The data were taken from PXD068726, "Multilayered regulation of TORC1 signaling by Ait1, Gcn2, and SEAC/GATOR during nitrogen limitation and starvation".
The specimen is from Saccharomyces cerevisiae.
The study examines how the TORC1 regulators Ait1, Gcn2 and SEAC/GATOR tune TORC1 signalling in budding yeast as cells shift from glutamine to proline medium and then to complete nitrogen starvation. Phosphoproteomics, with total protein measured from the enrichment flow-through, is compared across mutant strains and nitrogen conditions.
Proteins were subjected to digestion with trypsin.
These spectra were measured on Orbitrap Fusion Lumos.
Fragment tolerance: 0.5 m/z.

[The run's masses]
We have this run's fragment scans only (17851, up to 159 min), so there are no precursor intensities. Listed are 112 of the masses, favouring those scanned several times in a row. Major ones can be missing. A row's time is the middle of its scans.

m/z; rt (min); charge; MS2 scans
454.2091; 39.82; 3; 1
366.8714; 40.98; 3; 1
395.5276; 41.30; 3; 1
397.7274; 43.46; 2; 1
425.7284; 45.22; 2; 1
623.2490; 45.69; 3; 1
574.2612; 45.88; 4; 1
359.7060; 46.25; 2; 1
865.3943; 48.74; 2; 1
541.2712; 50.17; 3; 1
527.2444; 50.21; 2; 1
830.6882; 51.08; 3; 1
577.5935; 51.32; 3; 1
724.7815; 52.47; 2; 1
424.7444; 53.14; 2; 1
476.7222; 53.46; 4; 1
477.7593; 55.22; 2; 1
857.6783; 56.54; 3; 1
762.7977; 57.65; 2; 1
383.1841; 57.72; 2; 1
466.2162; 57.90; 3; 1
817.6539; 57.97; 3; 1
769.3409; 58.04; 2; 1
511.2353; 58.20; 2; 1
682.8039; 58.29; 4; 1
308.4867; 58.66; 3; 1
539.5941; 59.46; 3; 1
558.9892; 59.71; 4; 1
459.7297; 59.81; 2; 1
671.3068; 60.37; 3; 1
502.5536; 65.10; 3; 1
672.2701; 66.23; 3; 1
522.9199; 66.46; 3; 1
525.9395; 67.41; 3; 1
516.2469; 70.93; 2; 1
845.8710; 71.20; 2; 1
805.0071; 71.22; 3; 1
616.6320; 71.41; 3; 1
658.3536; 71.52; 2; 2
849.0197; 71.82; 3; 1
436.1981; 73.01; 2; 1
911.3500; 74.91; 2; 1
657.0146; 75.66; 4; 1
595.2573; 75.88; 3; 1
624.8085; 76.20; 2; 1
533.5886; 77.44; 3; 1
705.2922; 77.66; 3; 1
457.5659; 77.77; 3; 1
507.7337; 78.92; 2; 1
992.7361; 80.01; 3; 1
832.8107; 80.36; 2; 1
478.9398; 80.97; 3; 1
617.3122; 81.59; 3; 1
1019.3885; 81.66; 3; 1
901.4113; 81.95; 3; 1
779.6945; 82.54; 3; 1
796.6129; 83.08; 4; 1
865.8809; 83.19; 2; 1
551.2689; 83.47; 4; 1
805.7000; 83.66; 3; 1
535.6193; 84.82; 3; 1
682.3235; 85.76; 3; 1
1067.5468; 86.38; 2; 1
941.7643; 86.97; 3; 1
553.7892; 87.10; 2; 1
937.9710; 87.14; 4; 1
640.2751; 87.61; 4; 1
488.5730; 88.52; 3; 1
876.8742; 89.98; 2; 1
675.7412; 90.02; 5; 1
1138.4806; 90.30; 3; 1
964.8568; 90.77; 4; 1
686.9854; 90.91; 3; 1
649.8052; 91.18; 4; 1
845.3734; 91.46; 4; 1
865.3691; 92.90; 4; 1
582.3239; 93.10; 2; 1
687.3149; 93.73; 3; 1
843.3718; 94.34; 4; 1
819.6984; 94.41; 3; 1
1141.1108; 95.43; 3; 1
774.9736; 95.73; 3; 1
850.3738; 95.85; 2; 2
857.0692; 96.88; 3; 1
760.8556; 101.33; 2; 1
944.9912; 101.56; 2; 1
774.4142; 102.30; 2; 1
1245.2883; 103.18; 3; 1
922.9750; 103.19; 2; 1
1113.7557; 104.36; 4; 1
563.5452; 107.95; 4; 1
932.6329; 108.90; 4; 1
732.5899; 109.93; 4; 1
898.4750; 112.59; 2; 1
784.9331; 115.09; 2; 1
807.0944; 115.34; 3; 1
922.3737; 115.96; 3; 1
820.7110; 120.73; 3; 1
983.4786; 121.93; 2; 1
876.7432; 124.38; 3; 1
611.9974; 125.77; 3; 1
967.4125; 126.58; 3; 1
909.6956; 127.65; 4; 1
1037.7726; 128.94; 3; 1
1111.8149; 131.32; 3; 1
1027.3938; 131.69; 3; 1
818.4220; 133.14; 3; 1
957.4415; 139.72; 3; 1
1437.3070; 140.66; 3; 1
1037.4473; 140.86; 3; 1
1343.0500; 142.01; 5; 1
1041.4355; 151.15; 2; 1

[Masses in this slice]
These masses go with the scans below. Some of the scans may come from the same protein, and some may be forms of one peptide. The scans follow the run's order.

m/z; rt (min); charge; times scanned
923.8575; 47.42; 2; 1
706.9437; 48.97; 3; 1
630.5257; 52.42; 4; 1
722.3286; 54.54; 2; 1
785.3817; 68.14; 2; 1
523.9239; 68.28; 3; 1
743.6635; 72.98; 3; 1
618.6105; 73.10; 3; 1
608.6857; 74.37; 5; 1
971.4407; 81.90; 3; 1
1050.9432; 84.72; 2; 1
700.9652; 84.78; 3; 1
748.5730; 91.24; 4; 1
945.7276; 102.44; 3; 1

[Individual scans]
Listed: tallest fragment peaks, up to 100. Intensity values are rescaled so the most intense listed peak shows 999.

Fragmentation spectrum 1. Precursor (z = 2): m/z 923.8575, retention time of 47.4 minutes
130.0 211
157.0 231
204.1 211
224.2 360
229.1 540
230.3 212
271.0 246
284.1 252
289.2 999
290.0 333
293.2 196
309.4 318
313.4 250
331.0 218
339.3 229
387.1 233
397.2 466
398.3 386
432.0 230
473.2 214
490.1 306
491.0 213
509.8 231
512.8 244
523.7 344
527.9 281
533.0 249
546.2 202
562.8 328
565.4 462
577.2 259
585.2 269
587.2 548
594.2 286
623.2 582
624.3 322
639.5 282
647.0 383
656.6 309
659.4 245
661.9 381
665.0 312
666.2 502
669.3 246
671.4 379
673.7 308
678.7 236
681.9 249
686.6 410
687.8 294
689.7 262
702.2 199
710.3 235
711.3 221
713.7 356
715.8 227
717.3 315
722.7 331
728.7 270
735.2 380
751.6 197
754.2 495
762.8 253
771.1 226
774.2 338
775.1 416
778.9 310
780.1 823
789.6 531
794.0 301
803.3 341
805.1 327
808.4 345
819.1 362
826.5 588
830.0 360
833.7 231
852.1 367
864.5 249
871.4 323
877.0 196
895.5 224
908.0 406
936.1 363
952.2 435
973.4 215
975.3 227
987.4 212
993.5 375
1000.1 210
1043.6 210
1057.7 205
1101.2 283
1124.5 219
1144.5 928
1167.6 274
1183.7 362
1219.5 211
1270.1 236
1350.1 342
Putative peptide: SGPPSDSSSGSM(+15.99)S(+79.97)PNSNR (uncertain); else SGPPSDSS(+79.97)SGSM(+15.99)SPNSNR (outside chance); else SGPPSDSSS(+79.97)GSM(+15.99)SPNSNR (outside chance); else SGPPSDSSSGS(+79.97)M(+15.99)SPNSNR (outside chance)
The site of the modification is ambiguous.
From: Protein SOK2 (SOK2, P53438), if the peptide is right
Labelled peaks, assuming the first: 289.2 y2, 587.2 y5, 754.2 y6, 852.1 y16++, 803.3 y7-H3PO4 or y15++, 490.1 y4, 271.0 y2-H2O, 157.0 y1-H2O, 339.3 b4, 473.2 y4-NH3, 1219.5 y11

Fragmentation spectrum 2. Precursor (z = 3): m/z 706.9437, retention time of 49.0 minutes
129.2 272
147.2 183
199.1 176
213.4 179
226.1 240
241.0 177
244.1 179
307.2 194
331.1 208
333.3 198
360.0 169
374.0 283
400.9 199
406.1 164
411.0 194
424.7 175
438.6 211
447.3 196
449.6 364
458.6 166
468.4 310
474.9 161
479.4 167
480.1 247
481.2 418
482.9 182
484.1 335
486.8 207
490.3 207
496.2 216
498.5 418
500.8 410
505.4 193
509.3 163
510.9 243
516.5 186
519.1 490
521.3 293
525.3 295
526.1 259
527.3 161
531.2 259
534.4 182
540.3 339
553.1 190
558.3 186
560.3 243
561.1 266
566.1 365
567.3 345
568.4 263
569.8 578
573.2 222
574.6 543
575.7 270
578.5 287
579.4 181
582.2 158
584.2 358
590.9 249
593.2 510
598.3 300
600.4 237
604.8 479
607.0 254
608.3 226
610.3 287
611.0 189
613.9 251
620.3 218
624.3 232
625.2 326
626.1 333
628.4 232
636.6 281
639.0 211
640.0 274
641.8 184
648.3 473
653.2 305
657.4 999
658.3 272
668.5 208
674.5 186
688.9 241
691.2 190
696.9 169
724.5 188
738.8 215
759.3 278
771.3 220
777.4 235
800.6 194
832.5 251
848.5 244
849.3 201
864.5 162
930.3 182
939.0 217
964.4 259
Putative peptide: EEKS(+79.97)EENTEDAEEGEGTR (favoured); else EEKSEENT(+79.97)EDAEEGEGTR (outside chance)
The site of the modification is ambiguous.
From: SAGA complex subunit SGF29 (SGF29, P25554)
Labelled peaks, assuming the first: 519.1 y5, 648.3 y6, 848.5 y8, 777.4 y7, 333.3 y3, 674.5 parent-H3PO4+++

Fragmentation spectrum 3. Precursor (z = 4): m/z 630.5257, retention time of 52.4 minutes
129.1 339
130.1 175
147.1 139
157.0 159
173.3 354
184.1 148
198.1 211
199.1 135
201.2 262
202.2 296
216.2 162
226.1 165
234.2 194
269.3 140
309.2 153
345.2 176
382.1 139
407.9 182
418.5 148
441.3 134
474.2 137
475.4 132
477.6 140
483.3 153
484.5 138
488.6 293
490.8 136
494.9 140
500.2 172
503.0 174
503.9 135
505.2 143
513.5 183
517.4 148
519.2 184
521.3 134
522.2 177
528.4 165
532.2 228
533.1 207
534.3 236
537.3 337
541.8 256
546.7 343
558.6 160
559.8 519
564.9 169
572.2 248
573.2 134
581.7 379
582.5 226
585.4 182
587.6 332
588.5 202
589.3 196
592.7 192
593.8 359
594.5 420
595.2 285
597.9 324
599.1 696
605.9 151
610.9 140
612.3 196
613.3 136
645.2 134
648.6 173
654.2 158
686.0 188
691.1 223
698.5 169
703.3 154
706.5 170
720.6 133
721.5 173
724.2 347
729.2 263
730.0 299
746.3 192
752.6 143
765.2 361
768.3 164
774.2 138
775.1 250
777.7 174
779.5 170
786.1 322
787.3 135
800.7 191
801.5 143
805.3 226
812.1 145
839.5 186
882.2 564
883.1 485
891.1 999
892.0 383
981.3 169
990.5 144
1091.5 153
Putative peptide: LSNES(+79.97)QPLLNHDDHDHSHESK (probable); else LS(+79.97)NESQPLLNHDDHDHSHESK (outside chance)
The site of the modification is ambiguous.
From: Vacuolar zinc transporter ZRC1 (ZRC1, P20107)
Labelled peaks, assuming the first: 891.1 y15++, 594.5 y15+++, 173.3 a2, 724.2 y6, 129.1 y1-H2O, 587.6 y5, 786.1 y13++, 201.2 b2, 234.2 y2, 839.5 y7, 500.2 y4, 1091.5 y9, 147.1 y1

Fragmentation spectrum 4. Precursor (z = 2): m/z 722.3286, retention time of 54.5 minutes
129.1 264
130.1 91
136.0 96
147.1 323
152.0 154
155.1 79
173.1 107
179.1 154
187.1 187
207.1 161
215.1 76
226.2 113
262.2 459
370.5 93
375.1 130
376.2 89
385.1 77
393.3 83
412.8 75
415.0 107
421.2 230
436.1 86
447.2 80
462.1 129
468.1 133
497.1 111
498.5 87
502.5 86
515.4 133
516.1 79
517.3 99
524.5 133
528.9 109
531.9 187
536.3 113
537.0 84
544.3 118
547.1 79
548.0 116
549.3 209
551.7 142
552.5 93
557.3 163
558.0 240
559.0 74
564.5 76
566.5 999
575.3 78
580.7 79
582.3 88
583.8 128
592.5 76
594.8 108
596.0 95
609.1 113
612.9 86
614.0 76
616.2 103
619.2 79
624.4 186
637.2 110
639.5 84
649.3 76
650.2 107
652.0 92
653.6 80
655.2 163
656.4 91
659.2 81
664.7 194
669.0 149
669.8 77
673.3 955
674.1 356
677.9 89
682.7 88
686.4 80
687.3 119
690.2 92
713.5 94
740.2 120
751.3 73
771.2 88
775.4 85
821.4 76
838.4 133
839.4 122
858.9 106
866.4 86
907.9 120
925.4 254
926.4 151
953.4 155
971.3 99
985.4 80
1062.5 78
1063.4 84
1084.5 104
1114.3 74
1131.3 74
Putative peptide: TLS(+79.97)HSSTTSSLDK (uncertain); else T(+79.97)LSHSSTTSSLDK (outside chance)
The site of the modification is ambiguous.
From: DOCK-like protein 1 (DCK1, Q06409)
Labelled peaks, assuming the first: 566.5 y11-H3PO4++, 673.3 parent-H3PO4++, 262.2 y2, 147.1 y1, 129.1 y1-H2O, 925.4 y9, 421.2 b4-H3PO4, 549.3 y5, 187.1 a2, 531.9 y10++, 926.4 y9 M+1, 838.4 y8, 375.1 y3, 462.1 y4, 650.2 y6, 1084.5 b11-H3PO4, 971.3 b10-H3PO4, 713.5 parent-H2O++, 1062.5 y10, 821.4 y8-NH3, 649.3 b12++, 215.1 b2, 751.3 y7

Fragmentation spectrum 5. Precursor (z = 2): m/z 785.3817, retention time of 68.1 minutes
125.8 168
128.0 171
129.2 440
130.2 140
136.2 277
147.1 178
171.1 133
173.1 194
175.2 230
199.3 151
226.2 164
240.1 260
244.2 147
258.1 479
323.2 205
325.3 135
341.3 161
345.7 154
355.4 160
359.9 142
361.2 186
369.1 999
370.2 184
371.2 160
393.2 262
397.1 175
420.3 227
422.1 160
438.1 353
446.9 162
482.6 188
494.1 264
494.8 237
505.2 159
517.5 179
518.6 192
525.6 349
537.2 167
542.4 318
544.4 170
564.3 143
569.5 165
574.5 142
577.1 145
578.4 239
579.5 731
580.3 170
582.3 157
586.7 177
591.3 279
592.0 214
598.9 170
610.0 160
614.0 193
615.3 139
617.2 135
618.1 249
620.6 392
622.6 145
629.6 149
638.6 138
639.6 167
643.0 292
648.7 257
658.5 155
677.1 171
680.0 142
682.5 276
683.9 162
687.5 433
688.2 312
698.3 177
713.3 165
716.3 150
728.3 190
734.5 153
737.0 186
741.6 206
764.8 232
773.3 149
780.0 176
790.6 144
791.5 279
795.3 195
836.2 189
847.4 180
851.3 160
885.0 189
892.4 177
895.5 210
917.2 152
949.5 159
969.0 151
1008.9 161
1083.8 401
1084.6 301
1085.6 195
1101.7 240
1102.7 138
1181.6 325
Putative peptide: TSSIPNSHS(+79.97)PIPPR (secure)
From: Protein SOK2 (SOK2, P53438)
Labelled peaks: 369.1 y3, 579.5 y5, 258.1 b3-H2O, 687.5 b7, 1083.8 y10-H3PO4, 1181.6 y10, 542.4 y10-H3PO4++, 1084.6 y9, 175.2 y1, 1085.6 y9 M+1, 370.2 y3 M+1, 580.3 y5 M+1, 582.3 b6-H2O, 171.1 b2-H2O

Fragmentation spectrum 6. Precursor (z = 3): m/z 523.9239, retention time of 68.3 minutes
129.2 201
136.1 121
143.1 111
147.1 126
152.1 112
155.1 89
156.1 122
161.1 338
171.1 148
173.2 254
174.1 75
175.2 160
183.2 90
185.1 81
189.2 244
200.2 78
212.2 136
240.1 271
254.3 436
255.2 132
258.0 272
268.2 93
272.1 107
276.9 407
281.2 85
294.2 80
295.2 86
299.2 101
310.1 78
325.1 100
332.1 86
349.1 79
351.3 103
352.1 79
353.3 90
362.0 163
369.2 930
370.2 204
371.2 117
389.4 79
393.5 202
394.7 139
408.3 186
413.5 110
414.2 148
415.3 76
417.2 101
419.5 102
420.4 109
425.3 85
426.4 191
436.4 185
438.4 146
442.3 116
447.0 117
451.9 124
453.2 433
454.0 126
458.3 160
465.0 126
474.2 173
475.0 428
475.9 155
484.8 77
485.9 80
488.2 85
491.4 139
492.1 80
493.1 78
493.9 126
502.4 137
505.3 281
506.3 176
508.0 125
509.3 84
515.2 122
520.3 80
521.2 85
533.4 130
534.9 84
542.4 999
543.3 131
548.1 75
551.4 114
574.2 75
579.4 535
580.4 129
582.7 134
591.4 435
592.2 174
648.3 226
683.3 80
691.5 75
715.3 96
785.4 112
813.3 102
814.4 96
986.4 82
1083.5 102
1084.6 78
Same neutral mass as scan 5, at another charge and at about the same time. Recurring here: scan 5's y1, y3 and y5.
Putative peptide: TSSIPNSHS(+79.97)PIPPR (secure)
From: Protein SOK2 (SOK2, P53438)
Labelled peaks: 542.4 y10-H3PO4++ or y9++, 369.2 y3, 579.4 y5, 254.3 y2-H2O, 591.4 y10++, 161.1 a2, 189.2 b2, 370.2 y3 M+1, 175.2 y1, 171.1 b2-H2O, 491.4 parent-H3PO4+++, 580.4 y5 M+1, 442.3 y7++, 272.1 y2, 351.3 y3-H2O, 485.9 y8++, 389.4 b4, 691.5 y12++

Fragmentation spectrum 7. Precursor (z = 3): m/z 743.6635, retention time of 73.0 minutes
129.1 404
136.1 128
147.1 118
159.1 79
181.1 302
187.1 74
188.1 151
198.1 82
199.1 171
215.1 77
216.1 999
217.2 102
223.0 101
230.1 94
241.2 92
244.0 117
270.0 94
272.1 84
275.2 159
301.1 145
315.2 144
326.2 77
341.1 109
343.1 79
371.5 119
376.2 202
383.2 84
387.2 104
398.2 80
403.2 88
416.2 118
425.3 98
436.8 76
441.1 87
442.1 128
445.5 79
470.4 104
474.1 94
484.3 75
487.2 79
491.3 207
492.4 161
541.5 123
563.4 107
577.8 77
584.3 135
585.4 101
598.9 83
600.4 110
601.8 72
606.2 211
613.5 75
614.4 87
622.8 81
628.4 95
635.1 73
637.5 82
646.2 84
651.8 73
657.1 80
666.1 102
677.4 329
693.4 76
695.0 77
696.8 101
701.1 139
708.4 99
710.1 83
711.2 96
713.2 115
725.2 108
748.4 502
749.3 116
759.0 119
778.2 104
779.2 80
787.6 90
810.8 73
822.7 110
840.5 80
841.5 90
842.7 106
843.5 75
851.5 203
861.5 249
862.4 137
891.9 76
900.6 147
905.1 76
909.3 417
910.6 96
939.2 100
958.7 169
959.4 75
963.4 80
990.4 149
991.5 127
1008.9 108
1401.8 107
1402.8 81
Putative peptide: SQVDGAGDVS(+79.97)NEEIAADDTKK (secure)
From: Protein SOK2 (SOK2, P53438)
Labelled peaks: 216.1 b2, 748.4 y7, 909.3 y18-H3PO4++, 129.1 y1-H2O, 677.4 y6, 861.5 y8, 606.2 y5, 491.3 y4, 851.5 y17-H3PO4++, 376.2 y3, 275.2 y2, 188.1 a2, 990.4 y9, 900.6 y17++, 315.2 b3, 701.1 y12++, 862.4 y8 M+1, 759.0 y14-H3PO4++, 147.1 y1, 749.3 y7 M+1, 711.2 parent-H3PO4+++, 787.6 y15-H3PO4++, 198.1 b2-H2O, 487.2 b5, 651.8 y12-H3PO4++

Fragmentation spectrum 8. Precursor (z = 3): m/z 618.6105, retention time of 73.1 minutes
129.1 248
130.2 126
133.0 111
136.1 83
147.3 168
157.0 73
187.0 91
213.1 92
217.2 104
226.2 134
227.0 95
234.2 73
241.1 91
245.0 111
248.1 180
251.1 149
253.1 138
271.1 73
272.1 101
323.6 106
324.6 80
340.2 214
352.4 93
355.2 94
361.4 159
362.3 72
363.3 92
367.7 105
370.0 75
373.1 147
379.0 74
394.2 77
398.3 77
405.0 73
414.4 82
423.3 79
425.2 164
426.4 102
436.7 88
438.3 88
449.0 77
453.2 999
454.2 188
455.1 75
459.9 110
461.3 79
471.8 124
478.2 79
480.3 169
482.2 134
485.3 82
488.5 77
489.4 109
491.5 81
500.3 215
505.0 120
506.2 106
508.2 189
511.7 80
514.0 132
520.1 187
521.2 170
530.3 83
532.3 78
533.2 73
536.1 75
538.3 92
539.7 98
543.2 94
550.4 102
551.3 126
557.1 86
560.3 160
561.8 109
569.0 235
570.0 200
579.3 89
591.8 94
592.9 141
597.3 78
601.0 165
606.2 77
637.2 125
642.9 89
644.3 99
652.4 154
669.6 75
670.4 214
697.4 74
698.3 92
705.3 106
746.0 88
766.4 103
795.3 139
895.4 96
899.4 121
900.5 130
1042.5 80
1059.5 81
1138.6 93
Putative peptide: RNS(+79.97)IPFC(+57.02)NDGIHDTK (secure)
From: Protein STB6 (STB6, P36085)
Labelled peaks: 453.2 b4-H3PO4, 129.1 a1 or y1-H2O, 500.3 y4, 340.2 b3-H3PO4, 670.4 y6, 454.2 b4-H3PO4 M+1, 248.1 y2, 147.3 y1, 652.4 y11++ or y6-H2O, 592.9 b9++, 795.3 b6, 551.3 b4, 899.4 y8, 363.3 y3, 530.3 y9++, 136.1 b2++, 1059.5 y9, 478.2 b7++, 398.3 b6++, 271.1 b2

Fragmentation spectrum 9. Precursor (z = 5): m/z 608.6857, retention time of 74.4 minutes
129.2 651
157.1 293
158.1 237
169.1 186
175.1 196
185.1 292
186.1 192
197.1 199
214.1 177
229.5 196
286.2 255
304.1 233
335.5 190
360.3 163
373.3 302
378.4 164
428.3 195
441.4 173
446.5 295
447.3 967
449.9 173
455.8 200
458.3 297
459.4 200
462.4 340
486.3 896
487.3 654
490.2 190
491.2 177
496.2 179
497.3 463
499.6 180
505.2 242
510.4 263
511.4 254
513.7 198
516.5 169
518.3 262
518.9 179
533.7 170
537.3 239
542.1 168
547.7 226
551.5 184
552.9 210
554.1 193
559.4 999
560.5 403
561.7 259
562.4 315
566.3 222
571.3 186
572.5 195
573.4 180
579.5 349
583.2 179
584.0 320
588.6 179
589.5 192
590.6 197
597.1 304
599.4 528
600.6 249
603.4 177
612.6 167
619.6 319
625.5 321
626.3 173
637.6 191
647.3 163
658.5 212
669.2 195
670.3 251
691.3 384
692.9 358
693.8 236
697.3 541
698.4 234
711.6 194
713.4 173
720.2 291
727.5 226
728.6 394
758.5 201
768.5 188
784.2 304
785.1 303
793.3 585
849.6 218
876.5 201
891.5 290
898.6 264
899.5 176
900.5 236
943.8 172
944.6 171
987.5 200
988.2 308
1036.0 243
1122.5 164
Putative peptide: RFS(+79.97)IIAGGSPSSSQEAFDSHGNTEHGRK (secure)
From: Vacuolar zinc transporter ZRC1 (ZRC1, P20107)
Labelled peaks: 486.3 b4-H3PO4, 129.2 a1 or y1-H2O, 793.3 y14++ or b15++, 697.3 b5, 599.4 b5-H3PO4, 497.3 y4, 728.6 b14++, 691.3 y19+++, 692.9 y12++, 619.6 y11++, 373.3 b3-H3PO4, 898.6 y8, 286.2 b2-H2O or y2-NH3, 670.3 b6-H3PO4, 1036.0 y19++, 900.5 y16++, 698.4 b5 M+1, 304.1 b2, 727.5 y6 or b7-H3PO4, 987.5 y18++, 768.5 b6, 899.5 y8 M+1, 1122.5 y10, 360.3 y3

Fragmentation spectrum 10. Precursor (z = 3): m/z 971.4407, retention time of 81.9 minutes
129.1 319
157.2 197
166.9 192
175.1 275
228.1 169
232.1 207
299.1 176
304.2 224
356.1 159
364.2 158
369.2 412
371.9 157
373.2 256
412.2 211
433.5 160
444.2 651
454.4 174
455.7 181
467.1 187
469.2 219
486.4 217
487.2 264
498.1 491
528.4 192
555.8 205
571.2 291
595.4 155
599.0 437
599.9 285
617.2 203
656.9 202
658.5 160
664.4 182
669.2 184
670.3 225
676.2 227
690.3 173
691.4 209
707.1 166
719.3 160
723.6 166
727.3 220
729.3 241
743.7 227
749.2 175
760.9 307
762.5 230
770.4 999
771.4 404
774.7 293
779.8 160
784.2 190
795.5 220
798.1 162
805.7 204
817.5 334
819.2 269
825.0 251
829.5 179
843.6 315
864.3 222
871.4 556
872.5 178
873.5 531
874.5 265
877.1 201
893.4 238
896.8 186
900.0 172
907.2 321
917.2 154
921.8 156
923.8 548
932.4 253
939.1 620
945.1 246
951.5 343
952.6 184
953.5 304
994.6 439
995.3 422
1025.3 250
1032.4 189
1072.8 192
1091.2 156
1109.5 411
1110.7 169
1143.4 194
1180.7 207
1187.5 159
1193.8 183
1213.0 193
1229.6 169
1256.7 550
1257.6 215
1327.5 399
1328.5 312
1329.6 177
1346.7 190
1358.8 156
Putative peptide: RFS(+79.97)IIAGGSPSSSQEAFDSHGNTEHGR selected as M+1 (probable); else RFSIIAGGS(+79.97)PSSSQEAFDSHGNTEHGR selected as M+1 (outside chance)
The site of the modification is ambiguous.
From: Vacuolar zinc transporter ZRC1 (ZRC1, P20107)
Labelled peaks, assuming the first: 770.4 y7, 871.4 b9-H3PO4, 1256.7 y11, 923.8 y17++, 498.1 y4, 994.6 y9, 599.0 y5, 369.2 y3, 1109.5 y10, 771.4 y7 M+1, 1327.5 y12, 907.2 y8, 129.1 a1, 1328.5 y12 M+1, 175.1 y1, 373.2 b3-H3PO4, 670.3 b6-H3PO4, 304.2 b2, 486.4 y13+++ or b4-H3PO4, 1257.6 y11 M+1, 232.1 y2, 157.2 y1-H2O, 528.4 b11-H3PO4++, 1072.8 y21++, 664.4 b13++ or y12++, 872.5 b9-H3PO4 M+1, 1229.6 b13-H3PO4, 364.2 b7-H3PO4++

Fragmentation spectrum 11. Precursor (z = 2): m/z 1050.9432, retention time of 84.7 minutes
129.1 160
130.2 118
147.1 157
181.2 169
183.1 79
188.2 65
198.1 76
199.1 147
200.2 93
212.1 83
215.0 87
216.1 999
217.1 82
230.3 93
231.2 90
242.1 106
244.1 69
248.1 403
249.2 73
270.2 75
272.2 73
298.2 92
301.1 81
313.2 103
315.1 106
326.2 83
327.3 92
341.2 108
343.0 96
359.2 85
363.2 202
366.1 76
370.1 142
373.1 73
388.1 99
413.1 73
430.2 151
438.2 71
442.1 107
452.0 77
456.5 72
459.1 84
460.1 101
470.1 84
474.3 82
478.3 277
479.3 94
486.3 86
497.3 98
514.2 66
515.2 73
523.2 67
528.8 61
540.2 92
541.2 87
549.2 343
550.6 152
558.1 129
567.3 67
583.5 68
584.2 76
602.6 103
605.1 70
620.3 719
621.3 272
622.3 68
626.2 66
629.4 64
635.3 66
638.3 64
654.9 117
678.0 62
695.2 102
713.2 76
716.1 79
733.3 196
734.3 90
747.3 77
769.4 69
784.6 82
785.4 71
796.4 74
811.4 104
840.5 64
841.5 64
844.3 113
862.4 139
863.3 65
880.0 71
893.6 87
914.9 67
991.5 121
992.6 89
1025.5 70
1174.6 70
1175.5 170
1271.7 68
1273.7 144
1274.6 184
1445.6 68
Relative to scan 7, the neutral mass is about 128.10 Da lighter. Recurring here: scan 7's b2, b3 and y1. Moved by the same mass: scan 7's y3 to 248.1 (y2 here), y4 to 363.2 (y3 here), y5 to 478.3 (y4 here), y6 to 549.2 (y5 here), y7 to 620.3 (y6 here).
Putative peptide: SQVDGAGDVS(+79.97)NEEIAADDTK (secure)
From: Protein SOK2 (SOK2, P53438)
Labelled peaks: 216.1 b2, 620.3 y6, 248.1 y2, 549.2 y5, 478.3 y4, 621.3 y6 M+1, 363.2 y3, 733.3 y7, 129.1 y1-H2O, 147.1 y1, 430.2 b4, 199.1 b2-NH3, 1273.7 y12-H3PO4, 862.4 y8, 558.1 b6, 991.5 y9, 844.3 y8-H2O, 315.1 b3, 811.4 b9-H2O, 479.3 y4 M+1, 298.2 b3-NH3, 540.2 b6-H2O, 734.3 y7 M+1, 992.6 y9 M+1, 459.1 a5, 470.1 b5-NH3, 198.1 b2-H2O, 713.2 b8-NH3, 413.1 b4-NH3, 1174.6 y11-H3PO4, 1445.6 y14-H3PO4, 863.3 y8 M+1, 188.2 a2

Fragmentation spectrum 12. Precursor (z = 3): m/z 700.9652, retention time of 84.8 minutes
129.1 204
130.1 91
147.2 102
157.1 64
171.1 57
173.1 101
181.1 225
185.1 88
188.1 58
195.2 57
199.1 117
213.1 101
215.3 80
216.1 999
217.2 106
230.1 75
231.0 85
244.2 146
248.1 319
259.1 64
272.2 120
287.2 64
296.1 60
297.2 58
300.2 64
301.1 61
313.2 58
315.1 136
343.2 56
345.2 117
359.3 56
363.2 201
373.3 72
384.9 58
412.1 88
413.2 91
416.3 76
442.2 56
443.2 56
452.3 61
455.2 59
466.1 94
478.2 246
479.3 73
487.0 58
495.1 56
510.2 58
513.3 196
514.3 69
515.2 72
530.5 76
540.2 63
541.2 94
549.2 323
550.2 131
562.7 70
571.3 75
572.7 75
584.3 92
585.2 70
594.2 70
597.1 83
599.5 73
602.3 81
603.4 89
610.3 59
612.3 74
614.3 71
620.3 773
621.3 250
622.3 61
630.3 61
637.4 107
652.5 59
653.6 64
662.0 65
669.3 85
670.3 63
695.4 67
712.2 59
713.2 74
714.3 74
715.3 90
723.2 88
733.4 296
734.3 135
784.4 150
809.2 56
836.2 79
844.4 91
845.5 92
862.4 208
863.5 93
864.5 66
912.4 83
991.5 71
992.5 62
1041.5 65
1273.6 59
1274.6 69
The same neutral mass as scan 11, in a different charge state and at about the same time. Shared peaks include scan 11's y2, y3, y4, y5, y6, y7, y8 and y9.
Putative peptide: SQVDGAGDVS(+79.97)NEEIAADDTK (secure)
From: Protein SOK2 (SOK2, P53438)
Labelled peaks: 216.1 b2, 620.3 y6, 549.2 y5, 248.1 y2, 733.4 y7, 621.3 y6 M+1, 478.2 y4, 862.4 y8, 129.1 y1-H2O, 363.2 y3, 244.2 b5++, 315.1 b3, 734.3 y7 M+1, 550.2 y5 M+1, 199.1 b2-NH3, 345.2 y3-H2O, 147.2 y1, 541.2 b6-NH3, 863.5 y8 M+1, 413.2 b4-NH3, 715.3 y7-H2O, 412.1 b4-H2O, 602.3 y6-H2O, 571.3 b12-H3PO4++, 713.2 b8-NH3, 479.3 y4 M+1, 991.5 y9, 287.2 a3, 540.2 b6-H2O, 1273.6 y12-H3PO4, 188.1 a2

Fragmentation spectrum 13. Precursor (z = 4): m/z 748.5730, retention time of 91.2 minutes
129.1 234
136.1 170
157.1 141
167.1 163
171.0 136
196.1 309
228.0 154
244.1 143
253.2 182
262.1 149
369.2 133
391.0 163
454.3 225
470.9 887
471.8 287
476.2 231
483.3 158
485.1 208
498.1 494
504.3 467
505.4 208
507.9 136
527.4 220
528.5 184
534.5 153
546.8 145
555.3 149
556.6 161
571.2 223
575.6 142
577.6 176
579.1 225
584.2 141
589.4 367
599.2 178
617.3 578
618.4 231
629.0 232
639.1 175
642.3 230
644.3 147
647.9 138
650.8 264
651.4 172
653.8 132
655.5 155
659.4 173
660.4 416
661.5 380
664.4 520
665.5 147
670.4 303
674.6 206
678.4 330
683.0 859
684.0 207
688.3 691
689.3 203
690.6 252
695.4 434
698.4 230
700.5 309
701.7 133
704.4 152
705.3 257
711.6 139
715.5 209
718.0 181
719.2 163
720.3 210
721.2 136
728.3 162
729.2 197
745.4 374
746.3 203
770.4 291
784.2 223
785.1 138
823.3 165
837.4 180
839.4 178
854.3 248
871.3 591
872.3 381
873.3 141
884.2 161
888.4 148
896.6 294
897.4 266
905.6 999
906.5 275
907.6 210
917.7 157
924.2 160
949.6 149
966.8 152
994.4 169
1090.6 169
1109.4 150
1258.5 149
Putative peptide: RFSIIAGGS(+79.97)PSSS(+79.97)QEAFDSHGNTEHGR (outside chance); else RFSIIAGGS(+79.97)PSS(+79.97)SQEAFDSHGNTEHGR (outside chance); else RFSIIAGGS(+79.97)PS(+79.97)SSQEAFDSHGNTEHGR (outside chance)
The site of the modification is ambiguous.
From: Vacuolar zinc transporter ZRC1 (ZRC1, P20107)
Labelled peaks, assuming the first: 688.3 b6, 617.3 b5, 664.4 y12++, 498.1 y4, 504.3 b4, 745.4 b7, 196.1 b3++, 670.4 b6-H2O, 770.4 y7, 129.1 a1, 618.4 b5 M+1, 505.4 b4 M+1, 689.3 b6 M+1, 746.3 b7 M+1, 599.2 y5, 994.4 y9, 655.5 b13-H3PO4++, 704.4 b13++, 1109.4 y10, 157.1 y1-H2O, 369.2 y3

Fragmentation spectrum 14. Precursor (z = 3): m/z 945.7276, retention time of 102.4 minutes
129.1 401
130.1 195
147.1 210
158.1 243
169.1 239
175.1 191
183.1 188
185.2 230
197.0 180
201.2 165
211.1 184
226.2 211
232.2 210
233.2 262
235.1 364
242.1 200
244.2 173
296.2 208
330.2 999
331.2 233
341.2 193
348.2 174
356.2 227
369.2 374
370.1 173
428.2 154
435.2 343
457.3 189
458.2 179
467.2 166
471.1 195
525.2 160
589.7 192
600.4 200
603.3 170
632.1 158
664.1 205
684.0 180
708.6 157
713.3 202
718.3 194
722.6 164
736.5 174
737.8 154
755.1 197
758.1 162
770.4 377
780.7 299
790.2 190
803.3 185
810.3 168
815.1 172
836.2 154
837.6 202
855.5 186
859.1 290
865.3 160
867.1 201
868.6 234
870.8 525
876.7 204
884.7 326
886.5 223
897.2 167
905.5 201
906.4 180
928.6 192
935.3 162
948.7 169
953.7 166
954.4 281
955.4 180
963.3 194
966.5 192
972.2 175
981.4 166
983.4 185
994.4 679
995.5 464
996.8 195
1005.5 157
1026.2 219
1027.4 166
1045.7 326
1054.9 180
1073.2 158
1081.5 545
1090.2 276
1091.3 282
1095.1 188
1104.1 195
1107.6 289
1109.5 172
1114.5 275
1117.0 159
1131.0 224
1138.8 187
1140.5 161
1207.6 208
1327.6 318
Putative peptide: FSIIAGGS(+79.97)PSS(+79.97)SQEAFDSHGNTEHGR (outside chance); else FSIIAGGSPS(+79.97)S(+79.97)SQEAFDSHGNTEHGR (outside chance); else FSIIAGGS(+79.97)PSSS(+79.97)QEAFDSHGNTEHGR (outside chance); else FSIIAGGSPS(+79.97)SS(+79.97)QEAFDSHGNTEHGR (outside chance)
The site of the modification is ambiguous.
From: Vacuolar zinc transporter ZRC1 (ZRC1, P20107)
Labelled peaks, assuming the first: 330.2 b3-H2O, 994.4 y9, 870.8 y16-H3PO4++, 995.5 y9 M+1, 770.4 y7, 369.2 y3, 235.1 b2, 1327.6 y12, 158.1 y1-NH3, 232.2 y2, 713.3 y6, 755.1 b14++, 175.1 y1, 348.2 b3, 815.1 b16-H3PO4++, 1109.5 y10

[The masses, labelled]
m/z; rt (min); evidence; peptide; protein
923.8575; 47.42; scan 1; SGPPSDSSSGSM(+15.99)S(+79.97)PNSNR (only a guess); SOK2, if the peptide is right
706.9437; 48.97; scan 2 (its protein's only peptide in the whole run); EEKS(+79.97)EENTEDAEEGEGTR (site uncertain); SGF29 (rests on one peptide)
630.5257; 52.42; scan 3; LSNES(+79.97)QPLLNHDDHDHSHESK (site uncertain); ZRC1
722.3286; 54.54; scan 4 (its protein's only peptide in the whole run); TLS(+79.97)HSSTTSSLDK (site uncertain); DCK1 (rests on one peptide)
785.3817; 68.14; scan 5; TSSIPNSHS(+79.97)PIPPR; SOK2
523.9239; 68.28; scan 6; TSSIPNSHS(+79.97)PIPPR; SOK2
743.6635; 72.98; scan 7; SQVDGAGDVS(+79.97)NEEIAADDTKK; SOK2
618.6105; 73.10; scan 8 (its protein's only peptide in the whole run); RNS(+79.97)IPFC(+57.02)NDGIHDTK; STB6 (rests on one peptide)
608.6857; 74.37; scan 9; RFS(+79.97)IIAGGSPSSSQEAFDSHGNTEHGRK; ZRC1
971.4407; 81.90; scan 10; RFS(+79.97)IIAGGSPSSSQEAFDSHGNTEHGR selected as M+1 (site uncertain); ZRC1
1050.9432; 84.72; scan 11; SQVDGAGDVS(+79.97)NEEIAADDTK; SOK2
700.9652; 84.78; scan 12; SQVDGAGDVS(+79.97)NEEIAADDTK; SOK2
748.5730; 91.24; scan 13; RFSIIAGGS(+79.97)PSSS(+79.97)QEAFDSHGNTEHGR (site uncertain); ZRC1
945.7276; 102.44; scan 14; FSIIAGGS(+79.97)PSS(+79.97)SQEAFDSHGNTEHGR (site uncertain); ZRC1

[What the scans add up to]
- Scans 3, 9, 10, 13 and 14: 4 peptides of Vacuolar zinc transporter ZRC1 (ZRC1, P20107). These scans cover residues 203-223 and 385-412 of its 442 residues.
- Scans 5, 6, 7, 11 and 12: 3 peptides of Protein SOK2 (SOK2, P53438). These scans cover residues 289-302 and 762-782 of its 785 residues. Scan 1 may belong here too.